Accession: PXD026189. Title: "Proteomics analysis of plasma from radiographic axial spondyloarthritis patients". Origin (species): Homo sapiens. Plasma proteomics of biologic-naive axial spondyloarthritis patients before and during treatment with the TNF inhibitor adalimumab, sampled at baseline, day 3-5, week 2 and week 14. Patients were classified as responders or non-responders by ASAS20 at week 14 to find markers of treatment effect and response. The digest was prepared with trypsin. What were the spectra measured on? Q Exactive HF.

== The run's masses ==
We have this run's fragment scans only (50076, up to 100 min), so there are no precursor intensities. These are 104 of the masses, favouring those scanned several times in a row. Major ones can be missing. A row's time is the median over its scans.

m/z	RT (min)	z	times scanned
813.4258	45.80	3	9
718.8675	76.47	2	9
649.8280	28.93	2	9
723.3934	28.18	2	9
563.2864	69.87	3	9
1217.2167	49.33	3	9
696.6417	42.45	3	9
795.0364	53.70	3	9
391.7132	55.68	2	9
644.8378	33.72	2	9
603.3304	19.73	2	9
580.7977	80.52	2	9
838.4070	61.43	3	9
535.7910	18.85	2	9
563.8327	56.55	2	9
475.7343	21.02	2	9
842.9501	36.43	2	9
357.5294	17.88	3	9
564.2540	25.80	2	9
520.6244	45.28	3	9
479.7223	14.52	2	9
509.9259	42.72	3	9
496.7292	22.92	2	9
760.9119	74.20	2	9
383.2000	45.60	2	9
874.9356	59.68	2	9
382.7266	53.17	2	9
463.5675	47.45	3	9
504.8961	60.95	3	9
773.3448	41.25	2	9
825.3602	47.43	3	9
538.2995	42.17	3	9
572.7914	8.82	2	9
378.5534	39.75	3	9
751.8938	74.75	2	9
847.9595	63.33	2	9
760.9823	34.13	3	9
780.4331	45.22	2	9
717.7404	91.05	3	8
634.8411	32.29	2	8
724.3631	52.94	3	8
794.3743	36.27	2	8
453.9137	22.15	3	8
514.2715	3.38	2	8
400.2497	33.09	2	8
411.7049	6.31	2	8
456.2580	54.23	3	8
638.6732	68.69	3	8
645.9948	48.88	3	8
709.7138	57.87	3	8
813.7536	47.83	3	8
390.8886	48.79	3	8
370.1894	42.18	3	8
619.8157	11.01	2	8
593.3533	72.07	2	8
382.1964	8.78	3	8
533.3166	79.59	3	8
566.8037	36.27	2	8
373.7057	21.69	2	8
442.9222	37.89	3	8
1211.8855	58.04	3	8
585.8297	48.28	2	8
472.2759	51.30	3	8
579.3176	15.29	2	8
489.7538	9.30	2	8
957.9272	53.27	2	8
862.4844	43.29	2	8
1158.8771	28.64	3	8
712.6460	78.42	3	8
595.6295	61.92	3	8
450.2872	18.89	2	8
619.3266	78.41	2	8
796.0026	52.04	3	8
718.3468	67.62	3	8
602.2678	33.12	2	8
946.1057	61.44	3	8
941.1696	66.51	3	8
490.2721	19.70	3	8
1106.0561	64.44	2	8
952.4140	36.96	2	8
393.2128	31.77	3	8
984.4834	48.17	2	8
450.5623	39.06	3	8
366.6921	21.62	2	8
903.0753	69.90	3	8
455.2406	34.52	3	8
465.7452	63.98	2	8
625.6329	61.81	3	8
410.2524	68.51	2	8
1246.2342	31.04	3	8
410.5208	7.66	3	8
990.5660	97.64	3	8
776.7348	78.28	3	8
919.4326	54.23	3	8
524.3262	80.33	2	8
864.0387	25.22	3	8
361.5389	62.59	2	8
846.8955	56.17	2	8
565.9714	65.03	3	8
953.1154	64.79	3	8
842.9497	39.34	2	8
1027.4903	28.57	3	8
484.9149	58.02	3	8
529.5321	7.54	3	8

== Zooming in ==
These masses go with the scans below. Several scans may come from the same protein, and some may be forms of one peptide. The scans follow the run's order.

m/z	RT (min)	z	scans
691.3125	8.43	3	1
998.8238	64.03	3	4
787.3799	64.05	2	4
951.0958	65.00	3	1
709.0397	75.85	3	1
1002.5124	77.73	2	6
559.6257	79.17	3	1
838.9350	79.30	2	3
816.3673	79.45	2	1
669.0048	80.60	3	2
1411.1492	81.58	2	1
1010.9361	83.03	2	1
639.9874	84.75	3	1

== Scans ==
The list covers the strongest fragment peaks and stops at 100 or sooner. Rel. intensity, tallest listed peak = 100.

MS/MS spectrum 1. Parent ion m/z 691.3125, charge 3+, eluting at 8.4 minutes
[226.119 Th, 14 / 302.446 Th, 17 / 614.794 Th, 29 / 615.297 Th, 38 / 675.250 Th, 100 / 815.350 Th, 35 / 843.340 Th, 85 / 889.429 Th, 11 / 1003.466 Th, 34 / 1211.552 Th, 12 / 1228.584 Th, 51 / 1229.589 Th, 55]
Proposed sequence: REC[Carbamidomethyl]DNPAPQNGGASC[Carbamidomethyl]PGRK with an M+1 precursor
Estimated confidence: 0.60
Protein: Complement component C8 alpha chain (C8A, P07357), if the peptide is right
Ions assigned:
675.250,b5
843.340,b7
1229.589,y12 13C
1228.584,y12
615.297,y12 2+ 13C
815.350,a7
1003.466,y10
614.794,y12 2+
226.119,internal-PQ
1211.552,y12-NH3
889.429,y9

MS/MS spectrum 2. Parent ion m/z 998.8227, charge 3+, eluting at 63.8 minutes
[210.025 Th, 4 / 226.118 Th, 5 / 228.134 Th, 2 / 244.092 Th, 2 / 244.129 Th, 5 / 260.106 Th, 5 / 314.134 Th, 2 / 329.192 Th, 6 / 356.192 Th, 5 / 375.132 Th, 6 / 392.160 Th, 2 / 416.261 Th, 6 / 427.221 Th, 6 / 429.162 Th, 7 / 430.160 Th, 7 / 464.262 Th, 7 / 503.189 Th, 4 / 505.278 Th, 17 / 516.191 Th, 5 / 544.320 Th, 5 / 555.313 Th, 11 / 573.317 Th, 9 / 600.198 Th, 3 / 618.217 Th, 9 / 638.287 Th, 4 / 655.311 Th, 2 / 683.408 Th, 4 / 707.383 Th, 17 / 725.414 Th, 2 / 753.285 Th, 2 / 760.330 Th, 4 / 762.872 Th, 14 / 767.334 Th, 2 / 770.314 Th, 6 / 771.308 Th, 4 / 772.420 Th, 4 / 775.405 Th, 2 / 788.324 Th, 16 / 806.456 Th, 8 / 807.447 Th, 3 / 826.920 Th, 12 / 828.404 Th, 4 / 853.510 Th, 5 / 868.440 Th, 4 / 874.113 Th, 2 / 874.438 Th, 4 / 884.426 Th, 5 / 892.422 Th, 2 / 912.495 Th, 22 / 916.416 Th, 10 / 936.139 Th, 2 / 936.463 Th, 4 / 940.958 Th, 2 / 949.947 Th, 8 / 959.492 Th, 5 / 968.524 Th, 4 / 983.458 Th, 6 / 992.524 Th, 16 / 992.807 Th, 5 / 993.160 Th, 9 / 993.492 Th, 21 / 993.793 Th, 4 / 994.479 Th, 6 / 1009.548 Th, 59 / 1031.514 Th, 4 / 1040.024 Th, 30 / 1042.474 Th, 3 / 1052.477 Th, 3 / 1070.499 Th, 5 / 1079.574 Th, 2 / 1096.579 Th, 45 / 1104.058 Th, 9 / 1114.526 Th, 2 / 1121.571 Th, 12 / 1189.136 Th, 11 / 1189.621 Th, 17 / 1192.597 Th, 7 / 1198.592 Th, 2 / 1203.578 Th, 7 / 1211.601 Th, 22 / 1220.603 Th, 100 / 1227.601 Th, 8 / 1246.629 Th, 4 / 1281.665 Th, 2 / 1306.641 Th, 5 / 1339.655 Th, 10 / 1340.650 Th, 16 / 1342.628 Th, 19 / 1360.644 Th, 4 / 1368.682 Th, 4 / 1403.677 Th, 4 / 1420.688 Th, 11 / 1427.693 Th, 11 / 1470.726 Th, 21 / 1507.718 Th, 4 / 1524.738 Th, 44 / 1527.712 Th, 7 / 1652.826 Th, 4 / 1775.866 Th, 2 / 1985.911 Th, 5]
Proposed sequence: GMADQDGLKPTIDKPSEDSPPLEMLGPR
Estimated confidence: 0.99
Protein: Inter-alpha-trypsin inhibitor heavy chain H1 (ITIH1, P19827)
Ions assigned:
1009.548,y9
1096.579,y10
1524.738,y14
1040.024,y19 2+
1211.601,y11
912.495,y8
1470.726,b14
1342.628,b13
505.278,y9 2+
788.324,b8
992.524,y9-NH3
1340.650,y12
762.872,y14 2+
826.920,y15 2+
555.313,internal-PTIDK
1189.136,y22 2+
1427.693,y13
916.416,b9
573.317,y5
1104.058,y20 2+
618.217,b6
949.947,b18 2+
1227.601,b12
429.162,internal-PSED
430.160,internal-ADQD
427.221,internal-PTID
375.132,b4
770.314,b8-H2O
329.192,y3
516.191,internal-PSEDS
1985.911,b19
244.129,internal-DK
992.807,precursor-H2O 3+
260.106,b3
884.426,y16 2+
1507.718,y14-NH3
760.330,a8
1652.826,y15
1246.629,y23 2+
503.189,b5
1031.514,y19-NH3 2+
936.139,y26 3+
1114.526,b11
314.134,internal-PSE
244.092,internal-DQ
892.422,b17 2+

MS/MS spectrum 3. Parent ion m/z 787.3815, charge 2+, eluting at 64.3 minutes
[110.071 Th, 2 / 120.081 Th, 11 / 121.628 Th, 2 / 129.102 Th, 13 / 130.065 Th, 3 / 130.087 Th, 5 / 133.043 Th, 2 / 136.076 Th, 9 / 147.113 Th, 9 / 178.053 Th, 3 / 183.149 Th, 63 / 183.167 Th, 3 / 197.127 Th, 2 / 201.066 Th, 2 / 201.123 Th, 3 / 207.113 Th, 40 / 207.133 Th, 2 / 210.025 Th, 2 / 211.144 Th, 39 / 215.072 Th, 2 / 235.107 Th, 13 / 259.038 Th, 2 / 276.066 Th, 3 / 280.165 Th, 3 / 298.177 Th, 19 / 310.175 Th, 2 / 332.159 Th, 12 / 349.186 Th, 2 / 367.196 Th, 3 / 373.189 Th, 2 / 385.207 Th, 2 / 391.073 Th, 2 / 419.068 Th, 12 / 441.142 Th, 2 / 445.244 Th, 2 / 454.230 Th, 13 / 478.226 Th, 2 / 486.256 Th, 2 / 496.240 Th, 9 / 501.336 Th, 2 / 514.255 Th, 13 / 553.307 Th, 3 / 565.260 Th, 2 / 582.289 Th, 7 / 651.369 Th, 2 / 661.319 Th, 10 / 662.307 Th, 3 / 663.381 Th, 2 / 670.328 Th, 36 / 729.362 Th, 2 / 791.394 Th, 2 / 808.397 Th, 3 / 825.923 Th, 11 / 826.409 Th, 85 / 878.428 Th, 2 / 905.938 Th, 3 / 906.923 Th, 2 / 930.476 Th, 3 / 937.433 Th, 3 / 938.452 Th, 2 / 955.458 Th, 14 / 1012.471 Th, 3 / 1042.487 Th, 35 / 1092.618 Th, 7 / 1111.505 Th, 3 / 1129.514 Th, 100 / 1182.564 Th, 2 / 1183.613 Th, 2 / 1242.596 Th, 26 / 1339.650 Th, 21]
Proposed sequence: YAPLSFRNPM[Oxidation]M[Oxidation]SK
Estimated confidence: 0.90
Protein: Vesicle transport through interaction with t-SNAREs homolog 1B (VTI1B, Q9UEU0)
Ions assigned:
1129.514,y9
183.149,internal-PL-CO
207.113,a2
211.144,internal-PL
670.328,y11 2+
1042.487,y8
1242.596,y10
1339.650,y11
298.177,internal-PLS
129.102,y1-H2O
235.107,b2
332.159,b3
120.081,immonium F
661.319,y11-H2O 2+
147.113,y1
136.076,immonium Y
130.087,y1-NH3
1111.505,y9-H2O
280.165,internal-PLS-H2O
201.123,internal-LS
445.244,b4
565.260,y9 2+

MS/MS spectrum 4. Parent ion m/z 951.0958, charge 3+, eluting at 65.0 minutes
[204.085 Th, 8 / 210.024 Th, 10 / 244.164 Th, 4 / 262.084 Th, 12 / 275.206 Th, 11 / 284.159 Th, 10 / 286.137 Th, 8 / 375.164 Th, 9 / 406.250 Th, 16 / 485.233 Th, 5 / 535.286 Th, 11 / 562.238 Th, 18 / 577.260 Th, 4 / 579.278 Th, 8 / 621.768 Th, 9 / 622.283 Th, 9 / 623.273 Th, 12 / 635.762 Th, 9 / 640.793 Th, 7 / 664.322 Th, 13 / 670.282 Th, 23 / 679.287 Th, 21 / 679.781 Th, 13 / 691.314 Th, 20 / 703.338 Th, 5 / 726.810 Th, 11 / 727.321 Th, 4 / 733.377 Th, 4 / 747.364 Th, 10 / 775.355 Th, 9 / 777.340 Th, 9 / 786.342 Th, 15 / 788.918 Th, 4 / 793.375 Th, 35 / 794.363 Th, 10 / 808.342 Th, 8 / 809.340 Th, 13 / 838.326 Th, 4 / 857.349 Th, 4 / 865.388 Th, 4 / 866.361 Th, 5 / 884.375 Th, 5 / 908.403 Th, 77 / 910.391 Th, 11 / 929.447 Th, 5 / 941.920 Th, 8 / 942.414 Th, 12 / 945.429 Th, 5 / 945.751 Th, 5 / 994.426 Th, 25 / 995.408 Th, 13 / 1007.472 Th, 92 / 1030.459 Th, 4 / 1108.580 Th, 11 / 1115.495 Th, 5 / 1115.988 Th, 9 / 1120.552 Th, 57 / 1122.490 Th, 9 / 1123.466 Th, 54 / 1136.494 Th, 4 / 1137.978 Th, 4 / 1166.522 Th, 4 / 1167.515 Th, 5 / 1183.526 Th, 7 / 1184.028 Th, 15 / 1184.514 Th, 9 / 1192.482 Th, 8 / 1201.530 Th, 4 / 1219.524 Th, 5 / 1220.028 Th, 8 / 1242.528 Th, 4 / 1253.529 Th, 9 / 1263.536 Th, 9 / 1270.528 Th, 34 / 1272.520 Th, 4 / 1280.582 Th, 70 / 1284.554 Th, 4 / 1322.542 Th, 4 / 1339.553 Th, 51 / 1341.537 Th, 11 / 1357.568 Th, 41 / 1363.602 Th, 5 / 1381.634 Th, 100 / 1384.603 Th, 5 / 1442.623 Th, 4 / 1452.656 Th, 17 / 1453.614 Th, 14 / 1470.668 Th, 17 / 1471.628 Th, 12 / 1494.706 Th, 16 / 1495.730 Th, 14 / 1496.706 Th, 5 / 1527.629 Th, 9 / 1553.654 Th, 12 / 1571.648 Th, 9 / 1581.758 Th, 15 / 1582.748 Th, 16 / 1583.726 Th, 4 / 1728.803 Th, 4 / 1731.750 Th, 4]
Proposed sequence: ADVQAHGEGQ[Deamidated]EFSITC[Carbamidomethyl]LVDEEEMKK
Estimated confidence: 0.65
Protein: Inter-alpha-trypsin inhibitor heavy chain H1 (ITIH1, P19827), if the peptide is right
Ions assigned:
1381.634,y11
1007.472,y8
908.403,y7
1280.582,y10
1120.552,y9
1123.466,b11
1339.553,b13-H2O
1357.568,b13
793.375,y6
1270.528,b12
994.426,b10
670.282,b13-H2O 2+
679.287,b13 2+
691.314,y11 2+
562.238,b11 2+
1452.656,b14-H2O
1470.668,b14
1582.748,y13 13C
1494.706,y12
406.250,y3
1581.758,y13
786.342,b15 2+
1184.028,y20 2+
1453.614,b14-NH3
664.322,y5
262.084,internal-TC[Carbamidomethyl]
535.286,y4
726.810,b14-H2O 2+
275.206,y2
1263.536,y10-NH3
622.283,b6
775.355,y6-H2O
635.762,b12 2+
1253.529,b12-NH3
777.340,b15-H2O 2+
1115.988,y19 2+ 13C
286.137,b3
1220.028,y21 2+ 13C
640.793,y10 2+
1363.602,y11-H2O
866.361,b16 2+
485.233,b5
1219.524,y21 2+
1115.495,y19 2+
945.429,precursor-NH3 3+
929.447,y15 2+
865.388,b9
1242.528,a12
857.349,b16-H2O 2+
727.321,b14-NH3 2+
1731.750,b16
1728.803,y14

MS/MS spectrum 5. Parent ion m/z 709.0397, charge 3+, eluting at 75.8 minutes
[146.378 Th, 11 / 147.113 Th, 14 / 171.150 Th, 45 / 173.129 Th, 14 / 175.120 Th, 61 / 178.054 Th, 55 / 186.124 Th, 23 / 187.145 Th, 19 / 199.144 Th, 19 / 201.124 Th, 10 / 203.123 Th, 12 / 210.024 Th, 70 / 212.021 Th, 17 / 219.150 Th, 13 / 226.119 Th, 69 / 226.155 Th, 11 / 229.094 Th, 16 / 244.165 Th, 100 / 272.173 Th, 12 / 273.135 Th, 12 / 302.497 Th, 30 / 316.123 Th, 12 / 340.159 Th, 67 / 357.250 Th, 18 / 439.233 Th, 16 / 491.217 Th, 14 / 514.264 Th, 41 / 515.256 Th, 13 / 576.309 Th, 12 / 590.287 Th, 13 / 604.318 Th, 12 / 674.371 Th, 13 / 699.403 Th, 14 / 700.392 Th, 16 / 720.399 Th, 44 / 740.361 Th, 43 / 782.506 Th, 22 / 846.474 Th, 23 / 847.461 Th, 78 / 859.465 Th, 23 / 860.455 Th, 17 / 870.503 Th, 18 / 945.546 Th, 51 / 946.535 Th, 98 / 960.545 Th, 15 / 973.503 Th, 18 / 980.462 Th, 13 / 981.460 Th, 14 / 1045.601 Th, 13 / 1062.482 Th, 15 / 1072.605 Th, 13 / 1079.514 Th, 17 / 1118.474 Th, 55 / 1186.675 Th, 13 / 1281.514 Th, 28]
Proposed sequence: unknown

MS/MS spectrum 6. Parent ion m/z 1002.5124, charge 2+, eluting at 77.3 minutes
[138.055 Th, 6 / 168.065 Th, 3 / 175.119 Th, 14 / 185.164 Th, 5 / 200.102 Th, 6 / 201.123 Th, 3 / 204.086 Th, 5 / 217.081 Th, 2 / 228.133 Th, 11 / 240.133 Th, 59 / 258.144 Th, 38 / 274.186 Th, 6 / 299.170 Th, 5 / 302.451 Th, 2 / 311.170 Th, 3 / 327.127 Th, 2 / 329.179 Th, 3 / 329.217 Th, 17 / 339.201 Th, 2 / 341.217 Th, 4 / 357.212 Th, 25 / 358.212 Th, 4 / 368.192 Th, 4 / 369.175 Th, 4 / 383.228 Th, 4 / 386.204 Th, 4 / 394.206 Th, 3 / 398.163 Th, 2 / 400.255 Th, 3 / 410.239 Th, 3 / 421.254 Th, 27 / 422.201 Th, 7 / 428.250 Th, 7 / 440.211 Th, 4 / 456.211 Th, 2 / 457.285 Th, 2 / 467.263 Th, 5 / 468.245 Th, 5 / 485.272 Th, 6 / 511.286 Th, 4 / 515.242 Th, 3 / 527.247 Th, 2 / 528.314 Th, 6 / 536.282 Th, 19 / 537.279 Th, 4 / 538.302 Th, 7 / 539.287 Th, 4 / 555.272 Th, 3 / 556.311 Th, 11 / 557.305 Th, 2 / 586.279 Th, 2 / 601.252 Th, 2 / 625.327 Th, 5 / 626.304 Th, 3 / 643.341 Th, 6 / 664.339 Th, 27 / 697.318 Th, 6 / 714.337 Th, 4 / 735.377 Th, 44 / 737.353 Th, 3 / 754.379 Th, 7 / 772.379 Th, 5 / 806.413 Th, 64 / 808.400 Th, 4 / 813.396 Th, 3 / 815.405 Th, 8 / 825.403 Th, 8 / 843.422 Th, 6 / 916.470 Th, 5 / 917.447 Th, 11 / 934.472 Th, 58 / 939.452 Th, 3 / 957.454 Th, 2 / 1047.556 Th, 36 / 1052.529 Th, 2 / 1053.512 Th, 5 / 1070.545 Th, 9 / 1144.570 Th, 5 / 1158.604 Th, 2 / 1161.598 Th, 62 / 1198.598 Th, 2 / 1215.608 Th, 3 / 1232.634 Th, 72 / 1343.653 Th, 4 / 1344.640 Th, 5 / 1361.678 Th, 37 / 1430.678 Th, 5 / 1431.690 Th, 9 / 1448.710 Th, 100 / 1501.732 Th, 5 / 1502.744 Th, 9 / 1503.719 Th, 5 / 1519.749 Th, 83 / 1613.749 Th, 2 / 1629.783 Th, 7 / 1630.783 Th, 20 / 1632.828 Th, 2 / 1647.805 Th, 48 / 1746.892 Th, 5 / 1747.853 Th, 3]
Proposed sequence: GSLVQASEANLQAAQDFVR
Estimated confidence: 0.99
Protein: Inter-alpha-trypsin inhibitor heavy chain H1 (ITIH1, P19827)
Ions assigned:
1448.710,y13
1519.749,y14
1232.634,y11
806.413,y7
1161.598,y10
240.133,b3-H2O
934.472,y8
1647.805,y15
735.377,y6
258.144,b3
1361.678,y12
1047.556,y9
664.339,y5
421.254,y3
357.212,b4
1630.783,y15-NH3
536.282,y4
329.217,a4
175.119,y1
228.133,internal-VQ
917.447,y8-NH3
556.311,b6
1431.690,y13-NH3
1070.545,b11
1502.744,y14-H2O 13C
825.403,b9-H2O
815.405,y15-H2O 2+
428.250,internal-SLVQ
538.302,b6-H2O
1629.783,y15-H2O
274.186,y2
200.102,internal-QA
643.341,b7
485.272,b5
528.314,a6
843.422,b9
1053.512,b11-NH3
625.327,b7-H2O
772.379,b8
467.263,b5-H2O
1144.570,y10-NH3
1344.640,y12-NH3
468.245,b5-NH3
299.170,internal-VQA
1501.732,y14-H2O
386.204,internal-VQAS
341.217,internal-LVQ
1215.608,y11-NH3
939.452,b10-H2O
201.123,internal-SL
339.201,b4-H2O
957.454,b10
1198.598,b12
217.081,internal-SE
1052.529,b11-H2O

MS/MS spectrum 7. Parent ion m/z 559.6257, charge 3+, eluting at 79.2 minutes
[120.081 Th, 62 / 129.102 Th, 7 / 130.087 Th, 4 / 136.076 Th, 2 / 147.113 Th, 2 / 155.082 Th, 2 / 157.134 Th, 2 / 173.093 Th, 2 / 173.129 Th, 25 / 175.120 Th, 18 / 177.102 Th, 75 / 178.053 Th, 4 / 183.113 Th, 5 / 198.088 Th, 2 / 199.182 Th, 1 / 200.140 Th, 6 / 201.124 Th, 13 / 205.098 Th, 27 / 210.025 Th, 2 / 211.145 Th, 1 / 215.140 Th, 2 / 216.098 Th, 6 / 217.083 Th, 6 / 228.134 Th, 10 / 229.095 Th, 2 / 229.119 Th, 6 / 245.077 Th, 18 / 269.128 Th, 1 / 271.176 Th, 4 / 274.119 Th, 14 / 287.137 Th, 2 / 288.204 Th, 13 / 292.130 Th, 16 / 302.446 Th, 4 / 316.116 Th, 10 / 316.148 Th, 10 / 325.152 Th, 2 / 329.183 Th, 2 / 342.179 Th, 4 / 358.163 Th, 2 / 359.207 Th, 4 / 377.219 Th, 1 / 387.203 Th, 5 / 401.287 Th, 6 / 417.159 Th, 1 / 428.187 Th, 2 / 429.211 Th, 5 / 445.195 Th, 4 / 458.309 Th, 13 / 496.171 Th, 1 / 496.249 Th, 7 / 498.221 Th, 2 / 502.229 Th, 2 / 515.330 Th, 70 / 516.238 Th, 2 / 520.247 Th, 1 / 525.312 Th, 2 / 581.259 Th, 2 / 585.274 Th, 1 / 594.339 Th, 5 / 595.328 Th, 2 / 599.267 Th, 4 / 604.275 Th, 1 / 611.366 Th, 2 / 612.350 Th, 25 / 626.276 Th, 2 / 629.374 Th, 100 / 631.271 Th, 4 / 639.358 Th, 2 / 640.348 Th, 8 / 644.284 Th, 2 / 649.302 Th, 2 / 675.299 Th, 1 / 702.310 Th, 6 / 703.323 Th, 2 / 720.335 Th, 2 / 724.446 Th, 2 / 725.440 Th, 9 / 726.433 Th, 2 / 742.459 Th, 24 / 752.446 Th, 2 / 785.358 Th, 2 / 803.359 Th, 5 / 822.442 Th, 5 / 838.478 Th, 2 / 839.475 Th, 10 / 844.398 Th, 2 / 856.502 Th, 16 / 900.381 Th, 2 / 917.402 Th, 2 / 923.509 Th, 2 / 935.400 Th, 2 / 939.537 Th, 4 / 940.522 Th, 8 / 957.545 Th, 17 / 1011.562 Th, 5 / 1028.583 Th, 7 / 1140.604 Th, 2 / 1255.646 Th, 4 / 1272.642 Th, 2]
Proposed sequence: GFSLDEATNLNGGLLR
Estimated confidence: 0.99
Protein: Inter-alpha-trypsin inhibitor heavy chain H1 (ITIH1, P19827)
Ions assigned:
629.374,y6
177.102,a2
515.330,y5
120.081,immonium F
205.098,b2
173.129,internal-SL-CO
612.350,y6-NH3
742.459,y7
175.120,y1
245.077,internal-DE
957.545,y9
856.502,y8
292.130,b3
274.119,b3-H2O
288.204,y2
458.309,y4
201.124,internal-SL
228.134,internal-NL
839.475,y8-NH3
316.148,internal-SLD
316.116,internal-DEA
940.522,y9-NH3
1028.583,y10
229.119,internal-LD
200.140,internal-NL-CO
217.083,internal-DE-CO
401.287,y3
702.310,b7-H2O
216.098,internal-TN
1011.562,y10-NH3
803.359,b8-H2O
387.203,b4-H2O
183.113,internal-SL-H2O
342.179,internal-NLN
939.537,y9-H2O
271.176,y2-NH3
445.195,internal-SLDE
631.271,b6-H2O
173.093,internal-AT
917.402,b9-H2O
502.229,b5-H2O
229.095,internal-NGG
1140.604,y11-NH3
358.163,internal-LDE
287.137,internal-ATN
155.082,internal-AT-H2O
198.088,internal-TN-H2O
329.183,internal-TNL
520.247,b5
417.159,internal-DEAT

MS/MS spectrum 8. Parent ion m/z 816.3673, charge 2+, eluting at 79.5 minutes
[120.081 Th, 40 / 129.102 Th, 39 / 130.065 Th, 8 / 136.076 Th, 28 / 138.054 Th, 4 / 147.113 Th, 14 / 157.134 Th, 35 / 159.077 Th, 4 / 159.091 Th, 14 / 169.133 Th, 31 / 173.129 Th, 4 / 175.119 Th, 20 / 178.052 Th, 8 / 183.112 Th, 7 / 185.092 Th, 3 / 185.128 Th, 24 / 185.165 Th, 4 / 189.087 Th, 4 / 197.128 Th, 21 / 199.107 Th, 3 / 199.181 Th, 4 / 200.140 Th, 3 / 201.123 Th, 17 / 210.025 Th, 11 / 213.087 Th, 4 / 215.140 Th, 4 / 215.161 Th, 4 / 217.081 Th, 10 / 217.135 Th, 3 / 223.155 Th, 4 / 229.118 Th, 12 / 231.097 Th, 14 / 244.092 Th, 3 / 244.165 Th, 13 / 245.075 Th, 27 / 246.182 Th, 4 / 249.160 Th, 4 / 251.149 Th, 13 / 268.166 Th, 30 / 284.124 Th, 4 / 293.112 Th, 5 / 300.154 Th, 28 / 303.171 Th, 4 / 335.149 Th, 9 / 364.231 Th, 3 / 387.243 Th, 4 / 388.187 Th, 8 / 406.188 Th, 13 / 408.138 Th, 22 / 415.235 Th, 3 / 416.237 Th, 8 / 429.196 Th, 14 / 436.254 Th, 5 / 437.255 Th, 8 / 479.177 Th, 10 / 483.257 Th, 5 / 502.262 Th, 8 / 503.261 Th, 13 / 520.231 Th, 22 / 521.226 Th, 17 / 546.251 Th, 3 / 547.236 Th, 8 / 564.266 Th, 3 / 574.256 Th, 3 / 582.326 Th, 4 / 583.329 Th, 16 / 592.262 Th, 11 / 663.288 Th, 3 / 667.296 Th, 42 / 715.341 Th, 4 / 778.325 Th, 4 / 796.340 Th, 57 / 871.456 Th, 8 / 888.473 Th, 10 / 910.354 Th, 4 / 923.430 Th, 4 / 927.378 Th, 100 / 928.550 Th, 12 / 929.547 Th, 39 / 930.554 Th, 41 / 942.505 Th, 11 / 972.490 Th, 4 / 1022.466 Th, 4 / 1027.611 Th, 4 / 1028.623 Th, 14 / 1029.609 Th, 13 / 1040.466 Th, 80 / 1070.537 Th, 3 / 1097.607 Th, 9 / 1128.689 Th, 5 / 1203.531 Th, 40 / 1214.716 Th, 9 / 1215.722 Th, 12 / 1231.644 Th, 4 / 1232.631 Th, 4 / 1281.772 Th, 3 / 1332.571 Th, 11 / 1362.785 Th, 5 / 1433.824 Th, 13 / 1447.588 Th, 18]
Proposed sequence: ALDQ[Deamidated]YLMEFNAC[Carbamidomethyl]R
Estimated confidence: 0.99
Protein: Complement component C8 alpha chain (C8A, P07357)
Ions assigned:
927.378,y7
1040.466,y8
796.340,y6
667.296,y5
1203.531,y9
120.081,immonium F
157.134,a2
300.154,b3
136.076,immonium Y
245.075,internal-DQ[Deamidated]
185.128,b2
520.231,y4
408.138,internal-DQ[Deamidated]Y
175.119,y1
1447.588,y11
521.226,internal-LDQ[Deamidated]Y
201.123,internal-LD-CO
429.196,b4
406.188,y3
229.118,internal-LD
1332.571,y10
592.262,b5
217.081,internal-DQ[Deamidated]-CO
335.149,y2
293.112,internal-Q[Deamidated]Y
1022.466,y8-H2O
778.325,y6-H2O
910.354,y7-NH3
574.256,b5-H2O
564.266,a5

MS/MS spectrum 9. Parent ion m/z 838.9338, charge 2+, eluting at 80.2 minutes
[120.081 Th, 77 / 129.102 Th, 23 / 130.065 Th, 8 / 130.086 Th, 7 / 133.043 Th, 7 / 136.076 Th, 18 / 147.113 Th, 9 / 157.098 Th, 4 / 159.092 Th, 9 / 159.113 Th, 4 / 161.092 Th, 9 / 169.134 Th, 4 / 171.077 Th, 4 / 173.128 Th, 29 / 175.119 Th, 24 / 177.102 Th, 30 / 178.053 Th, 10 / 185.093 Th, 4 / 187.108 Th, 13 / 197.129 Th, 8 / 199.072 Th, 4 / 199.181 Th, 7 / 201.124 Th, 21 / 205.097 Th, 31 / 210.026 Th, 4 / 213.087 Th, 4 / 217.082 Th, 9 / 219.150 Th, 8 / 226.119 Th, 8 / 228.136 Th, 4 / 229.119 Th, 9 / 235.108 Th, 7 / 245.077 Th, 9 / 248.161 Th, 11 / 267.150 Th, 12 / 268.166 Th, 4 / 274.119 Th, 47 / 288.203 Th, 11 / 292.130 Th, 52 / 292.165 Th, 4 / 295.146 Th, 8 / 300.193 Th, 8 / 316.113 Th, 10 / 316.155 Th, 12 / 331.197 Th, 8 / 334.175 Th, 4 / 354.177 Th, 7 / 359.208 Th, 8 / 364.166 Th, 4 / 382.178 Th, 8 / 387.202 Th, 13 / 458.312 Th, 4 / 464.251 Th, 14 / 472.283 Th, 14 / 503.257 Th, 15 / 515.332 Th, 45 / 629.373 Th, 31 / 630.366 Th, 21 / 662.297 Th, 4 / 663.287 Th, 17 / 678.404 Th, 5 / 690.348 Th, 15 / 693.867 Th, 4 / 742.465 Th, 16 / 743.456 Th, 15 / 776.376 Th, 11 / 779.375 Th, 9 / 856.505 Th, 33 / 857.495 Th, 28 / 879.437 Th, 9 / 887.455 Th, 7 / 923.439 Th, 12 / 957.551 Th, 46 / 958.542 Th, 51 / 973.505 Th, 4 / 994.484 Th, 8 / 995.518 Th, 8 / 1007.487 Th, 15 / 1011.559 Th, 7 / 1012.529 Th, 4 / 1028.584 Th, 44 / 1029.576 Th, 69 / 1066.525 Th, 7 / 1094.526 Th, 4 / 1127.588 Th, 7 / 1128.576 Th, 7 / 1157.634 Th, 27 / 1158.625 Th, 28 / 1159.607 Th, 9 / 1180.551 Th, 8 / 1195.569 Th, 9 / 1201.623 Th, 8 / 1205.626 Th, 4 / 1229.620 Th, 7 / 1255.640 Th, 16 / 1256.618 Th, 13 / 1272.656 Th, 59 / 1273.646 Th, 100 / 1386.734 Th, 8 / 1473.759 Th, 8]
Same neutral mass as scan 7, at another charge. Recurring here: scan 7's y2, y4, y5, y6, y7, y8, y9 and y10.
Proposed sequence: GFSLDEATNLNGGLLR
Estimated confidence: 0.99
Protein: Inter-alpha-trypsin inhibitor heavy chain H1 (ITIH1, P19827)
Ions assigned:
120.081,immonium F
1272.656,y12
292.130,b3
274.119,b3-H2O
957.551,y9
515.332,y5
1028.584,y10
856.505,y8
629.373,y6
205.097,b2
177.102,a2
1157.634,y11
175.119,y1
742.465,y7
1255.640,y12-NH3
387.202,b4-H2O
288.203,y2
316.113,internal-DEA
1011.559,y10-NH3
228.136,internal-GGL
458.312,y4

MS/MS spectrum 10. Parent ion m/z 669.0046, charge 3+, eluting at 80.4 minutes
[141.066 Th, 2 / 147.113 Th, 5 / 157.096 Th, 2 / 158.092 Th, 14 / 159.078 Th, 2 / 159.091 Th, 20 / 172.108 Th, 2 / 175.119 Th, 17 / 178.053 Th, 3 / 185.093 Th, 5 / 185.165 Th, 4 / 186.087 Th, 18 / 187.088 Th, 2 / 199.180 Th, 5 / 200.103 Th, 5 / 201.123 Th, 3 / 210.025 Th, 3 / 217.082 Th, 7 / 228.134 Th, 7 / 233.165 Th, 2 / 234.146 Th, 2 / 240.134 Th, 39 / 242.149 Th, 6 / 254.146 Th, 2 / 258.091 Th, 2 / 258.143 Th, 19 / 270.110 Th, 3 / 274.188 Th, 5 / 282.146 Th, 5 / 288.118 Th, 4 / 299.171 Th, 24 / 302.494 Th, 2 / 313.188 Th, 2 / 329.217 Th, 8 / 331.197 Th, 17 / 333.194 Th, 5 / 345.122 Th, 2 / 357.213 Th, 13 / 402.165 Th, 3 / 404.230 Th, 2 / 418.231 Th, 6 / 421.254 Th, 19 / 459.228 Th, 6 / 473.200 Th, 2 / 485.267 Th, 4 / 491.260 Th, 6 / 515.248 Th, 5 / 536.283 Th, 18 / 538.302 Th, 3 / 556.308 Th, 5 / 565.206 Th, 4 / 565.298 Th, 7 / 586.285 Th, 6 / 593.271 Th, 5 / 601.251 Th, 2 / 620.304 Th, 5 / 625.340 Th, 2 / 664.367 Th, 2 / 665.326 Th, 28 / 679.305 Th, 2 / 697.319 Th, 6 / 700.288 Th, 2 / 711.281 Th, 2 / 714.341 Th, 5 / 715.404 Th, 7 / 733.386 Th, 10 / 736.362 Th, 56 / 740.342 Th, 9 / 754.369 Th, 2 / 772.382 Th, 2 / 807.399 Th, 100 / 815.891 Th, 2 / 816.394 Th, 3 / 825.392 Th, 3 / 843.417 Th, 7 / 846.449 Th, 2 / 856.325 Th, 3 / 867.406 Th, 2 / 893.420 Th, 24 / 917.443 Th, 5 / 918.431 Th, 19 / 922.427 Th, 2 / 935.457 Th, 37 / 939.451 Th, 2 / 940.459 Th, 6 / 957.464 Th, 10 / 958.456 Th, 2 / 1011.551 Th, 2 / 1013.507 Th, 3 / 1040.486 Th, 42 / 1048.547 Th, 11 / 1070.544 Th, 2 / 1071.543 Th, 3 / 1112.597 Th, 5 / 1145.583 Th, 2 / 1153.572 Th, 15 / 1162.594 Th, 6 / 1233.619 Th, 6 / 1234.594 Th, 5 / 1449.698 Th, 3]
Compared with scan 6, this peptide measures about 0.98 Da heavier. Shared peaks include scan 6's b8, b9, b10, b11, y1, y2, y3 and y4. Shifted by that mass: that scan's y5 to 665.326, y6 to 736.362, y7 to 807.399, y8 to 935.457, y9 to 1048.547.
Proposed sequence: GSLVQASEANLQAAQ[Deamidated]DFVR
Estimated confidence: 0.99
Protein: Inter-alpha-trypsin inhibitor heavy chain H1 (ITIH1, P19827)
Ions assigned:
807.399,y7
736.362,y6
240.134,b3-H2O
935.457,y8
665.326,y5
299.171,internal-VQA
918.431,y8-NH3
421.254,y3
258.143,b3
186.087,internal-AN
536.283,y4
175.119,y1
158.092,y1-NH3
357.213,b4
1048.547,y9
957.464,b10
329.217,a4
217.082,internal-SE
228.134,internal-VQ
843.417,b9
242.149,internal-LQ
1162.594,y10
1233.619,y11
459.228,y8-H2O 2+
917.443,y8-H2O
556.308,b6
200.103,internal-QA
274.188,y2
288.118,internal-ASE
485.267,b5
538.302,b6-H2O
201.123,internal-SL
816.394,y15-NH3 2+
270.110,internal-ASE-H2O
402.165,internal-SEAN
1449.698,y13
772.382,b8
313.188,internal-LQA
141.066,internal-AS-H2O
172.108,internal-QA-CO
159.078,internal-AS
404.230,y3-NH3
187.088,internal-AN 13C
939.451,b10-H2O
754.369,b8-H2O
815.891,y15-H2O 2+
1070.544,b11

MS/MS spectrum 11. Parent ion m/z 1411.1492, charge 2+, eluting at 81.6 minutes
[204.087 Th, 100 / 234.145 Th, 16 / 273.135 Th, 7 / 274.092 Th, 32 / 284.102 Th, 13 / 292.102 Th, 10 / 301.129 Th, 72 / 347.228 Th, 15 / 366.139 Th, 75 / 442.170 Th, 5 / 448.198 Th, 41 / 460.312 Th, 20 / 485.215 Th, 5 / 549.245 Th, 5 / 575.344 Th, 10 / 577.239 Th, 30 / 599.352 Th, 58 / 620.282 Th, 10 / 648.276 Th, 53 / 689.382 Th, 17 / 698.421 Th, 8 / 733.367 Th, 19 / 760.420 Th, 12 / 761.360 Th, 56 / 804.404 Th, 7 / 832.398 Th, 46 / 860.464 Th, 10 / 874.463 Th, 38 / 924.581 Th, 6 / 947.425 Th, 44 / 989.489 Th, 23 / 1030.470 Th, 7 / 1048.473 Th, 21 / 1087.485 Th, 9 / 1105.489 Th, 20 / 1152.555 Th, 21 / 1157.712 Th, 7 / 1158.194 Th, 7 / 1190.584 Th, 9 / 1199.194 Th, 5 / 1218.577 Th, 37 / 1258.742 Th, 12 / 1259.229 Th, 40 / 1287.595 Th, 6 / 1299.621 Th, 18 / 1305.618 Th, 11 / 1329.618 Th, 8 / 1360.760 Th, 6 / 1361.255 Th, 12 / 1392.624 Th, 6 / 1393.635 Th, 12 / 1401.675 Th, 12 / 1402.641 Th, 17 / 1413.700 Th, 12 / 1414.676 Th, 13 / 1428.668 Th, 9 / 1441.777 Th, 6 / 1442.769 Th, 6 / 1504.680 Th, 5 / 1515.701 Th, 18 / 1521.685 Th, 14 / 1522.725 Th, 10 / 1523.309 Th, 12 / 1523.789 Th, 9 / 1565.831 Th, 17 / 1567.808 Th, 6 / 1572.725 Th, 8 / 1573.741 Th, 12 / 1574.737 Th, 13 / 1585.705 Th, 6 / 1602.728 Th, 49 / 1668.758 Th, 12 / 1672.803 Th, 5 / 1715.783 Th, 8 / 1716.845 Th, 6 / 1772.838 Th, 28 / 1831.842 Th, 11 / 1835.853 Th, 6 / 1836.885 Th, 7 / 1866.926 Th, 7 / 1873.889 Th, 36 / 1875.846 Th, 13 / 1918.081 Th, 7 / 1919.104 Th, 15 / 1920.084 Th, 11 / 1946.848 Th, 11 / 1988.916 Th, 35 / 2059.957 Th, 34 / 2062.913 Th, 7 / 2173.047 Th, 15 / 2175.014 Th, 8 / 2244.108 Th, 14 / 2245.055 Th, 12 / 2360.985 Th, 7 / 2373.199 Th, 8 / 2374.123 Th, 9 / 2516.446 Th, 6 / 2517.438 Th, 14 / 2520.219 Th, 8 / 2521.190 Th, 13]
Proposed sequence: YHFEALADTGISSEFYDNANDLLSK with an M+1 precursor
Estimated confidence: 0.99
Protein: Complement component C8 alpha chain (C8A, P07357)
Ions assigned:
301.129,b2
761.360,b6
648.276,b5
1602.728,y14
832.398,b7
947.425,b8
448.198,b3
874.463,y8
1218.577,b11
1873.889,y17
1988.916,y18
2059.957,y19
577.239,b4
1772.838,y16
989.489,y9
1048.473,b9
1152.555,y10
1105.489,b10
460.312,y4
733.367,a6
1299.621,y11
1515.701,y13
689.382,y6
234.145,y2
347.228,y3
2173.047,y20
1521.685,b14
1668.758,b15
760.420,y7
1946.848,b17
1305.618,b12
620.282,a5
575.344,y5
1428.668,y12
1087.485,b10-H2O
1190.584,a11
273.135,a2
804.404,a7
1030.470,y19 2+
2360.985,b21
1287.595,b12-H2O
1585.705,y14-NH3
485.215,internal-HFEA
549.245,a4

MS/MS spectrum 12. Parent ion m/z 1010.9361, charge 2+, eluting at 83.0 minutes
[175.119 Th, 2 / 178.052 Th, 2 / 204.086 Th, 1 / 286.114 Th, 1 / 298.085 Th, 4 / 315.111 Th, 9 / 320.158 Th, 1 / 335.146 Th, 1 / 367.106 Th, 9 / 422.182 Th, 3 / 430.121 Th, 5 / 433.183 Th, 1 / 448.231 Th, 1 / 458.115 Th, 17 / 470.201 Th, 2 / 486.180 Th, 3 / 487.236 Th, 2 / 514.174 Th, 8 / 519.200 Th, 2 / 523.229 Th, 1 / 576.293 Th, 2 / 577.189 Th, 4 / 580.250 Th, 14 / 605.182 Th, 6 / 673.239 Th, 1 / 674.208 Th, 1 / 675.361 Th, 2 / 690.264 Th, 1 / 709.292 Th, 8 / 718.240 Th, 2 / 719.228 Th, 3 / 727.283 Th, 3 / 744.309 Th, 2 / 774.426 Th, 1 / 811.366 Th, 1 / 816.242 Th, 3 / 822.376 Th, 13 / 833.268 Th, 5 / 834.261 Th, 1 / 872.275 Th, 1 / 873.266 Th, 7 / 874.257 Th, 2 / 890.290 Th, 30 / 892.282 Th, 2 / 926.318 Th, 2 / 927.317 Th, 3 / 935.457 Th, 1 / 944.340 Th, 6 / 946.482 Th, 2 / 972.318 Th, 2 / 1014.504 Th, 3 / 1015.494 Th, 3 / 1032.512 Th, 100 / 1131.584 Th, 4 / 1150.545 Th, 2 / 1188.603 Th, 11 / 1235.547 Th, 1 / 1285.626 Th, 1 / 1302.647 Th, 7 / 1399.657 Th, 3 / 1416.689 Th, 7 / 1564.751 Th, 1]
Proposed sequence: C[Pyro-carbamidomethyl]GPC[Carbamidomethyl]FNNGVPILEGTSC[Carbamidomethyl]R
Estimated confidence: 0.70
Protein: Complement component C8 alpha chain (C8A, P07357), if the peptide is right
Ions assigned:
1032.512,y9
890.290,b8
458.115,b4
580.250,y5
822.376,y7
1188.603,y11
315.111,internal-GPC[Carbamidomethyl]
709.292,y6
1416.689,y13
1302.647,y12
873.266,b8-NH3
605.182,b5
430.121,a4
833.268,b7
298.085,b3
577.189,a5
1131.584,y10
1014.504,y9-H2O
816.242,b7-NH3
719.228,b6
1015.494,y9-NH3
422.182,y3
1399.657,y13-NH3
175.119,y1
519.200,internal-PC[Carbamidomethyl]FN
286.114,internal-NNG
335.146,y2
1285.626,y12-NH3
872.275,b8-H2O
690.264,internal-PC[Carbamidomethyl]FNNG
523.229,y4
935.457,y8
433.183,internal-FNNG

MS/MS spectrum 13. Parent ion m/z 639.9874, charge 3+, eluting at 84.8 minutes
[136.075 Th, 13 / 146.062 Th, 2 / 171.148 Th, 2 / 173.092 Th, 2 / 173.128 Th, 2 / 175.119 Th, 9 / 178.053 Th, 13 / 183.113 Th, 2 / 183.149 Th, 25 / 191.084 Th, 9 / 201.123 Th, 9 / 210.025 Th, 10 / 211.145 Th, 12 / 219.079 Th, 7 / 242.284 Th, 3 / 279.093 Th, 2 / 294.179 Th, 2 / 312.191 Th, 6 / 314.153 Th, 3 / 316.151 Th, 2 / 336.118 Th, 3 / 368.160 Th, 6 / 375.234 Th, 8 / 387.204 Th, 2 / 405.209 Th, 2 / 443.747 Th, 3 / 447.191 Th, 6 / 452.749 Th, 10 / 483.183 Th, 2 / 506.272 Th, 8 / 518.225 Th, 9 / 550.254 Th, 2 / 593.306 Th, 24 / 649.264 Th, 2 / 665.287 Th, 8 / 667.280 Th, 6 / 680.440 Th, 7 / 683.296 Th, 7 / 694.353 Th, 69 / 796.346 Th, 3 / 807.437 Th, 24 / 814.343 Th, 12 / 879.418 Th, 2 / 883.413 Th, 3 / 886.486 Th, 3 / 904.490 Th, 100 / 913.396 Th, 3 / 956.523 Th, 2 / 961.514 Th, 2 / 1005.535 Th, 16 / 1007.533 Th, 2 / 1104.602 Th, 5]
Proposed sequence: MSLDYGFVTPLTSMSIR
Estimated confidence: 0.99
Protein: Inter-alpha-trypsin inhibitor heavy chain H1 (ITIH1, P19827)
Ions assigned:
904.490,y8
694.353,y6
183.149,internal-PL-CO
593.306,y5
807.437,y7
1005.535,y9
136.075,immonium Y
211.145,internal-PL
814.343,b7
452.749,y8 2+
175.119,y1
201.123,internal-SL
191.084,a2
375.234,y3
506.272,y4
219.079,b2
447.191,b4
368.160,internal-YGF
667.280,b6
312.191,internal-TPL
1104.602,y10
443.747,y8-H2O 2+
314.153,b3-H2O
886.486,y8-H2O
336.118,internal-DYG
316.151,internal-SLD
483.183,internal-DYGF
294.179,internal-TPL-H2O
649.264,b6-H2O
183.113,internal-SL-H2O
405.209,internal-GFVT
173.128,internal-SL-CO

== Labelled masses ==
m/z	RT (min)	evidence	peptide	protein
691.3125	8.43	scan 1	REC[Carbamidomethyl]DNPAPQNGGASC[Carbamidomethyl]PGRK with an M+1 precursor (uncertain)	C8A, if the peptide is right
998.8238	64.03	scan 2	GMADQDGLKPTIDKPSEDSPPLEMLGPR	ITIH1
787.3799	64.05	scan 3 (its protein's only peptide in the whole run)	YAPLSFRNPM[Oxidation]M[Oxidation]SK	VTI1B (rests on one peptide)
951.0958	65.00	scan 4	ADVQAHGEGQ[Deamidated]EFSITC[Carbamidomethyl]LVDEEEMKK (uncertain)	ITIH1, if the peptide is right
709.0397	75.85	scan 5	unknown	-
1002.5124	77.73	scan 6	GSLVQASEANLQAAQDFVR	ITIH1
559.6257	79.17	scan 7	GFSLDEATNLNGGLLR	ITIH1
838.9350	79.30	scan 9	GFSLDEATNLNGGLLR	ITIH1
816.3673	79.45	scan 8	ALDQ[Deamidated]YLMEFNAC[Carbamidomethyl]R	C8A
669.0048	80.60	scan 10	GSLVQASEANLQAAQ[Deamidated]DFVR	ITIH1
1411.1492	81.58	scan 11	YHFEALADTGISSEFYDNANDLLSK with an M+1 precursor	C8A
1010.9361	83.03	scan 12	C[Pyro-carbamidomethyl]GPC[Carbamidomethyl]FNNGVPILEGTSC[Carbamidomethyl]R (uncertain)	C8A, if the peptide is right
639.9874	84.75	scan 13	MSLDYGFVTPLTSMSIR	ITIH1

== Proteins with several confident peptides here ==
- Scans 2, 6, 7, 9, 10 and 13: 4 peptides of Inter-alpha-trypsin inhibitor heavy chain H1 (ITIH1, P19827). These scans cover residues 342-376 and 596-640 of its 911 residues. Scan 4 may belong here too.
- Scans 8 and 11: 2 peptides of Complement component C8 alpha chain (C8A, P07357). These scans cover residues 215-239 and 486-498 of its 584 residues. Scans 1 and 12 may belong here too.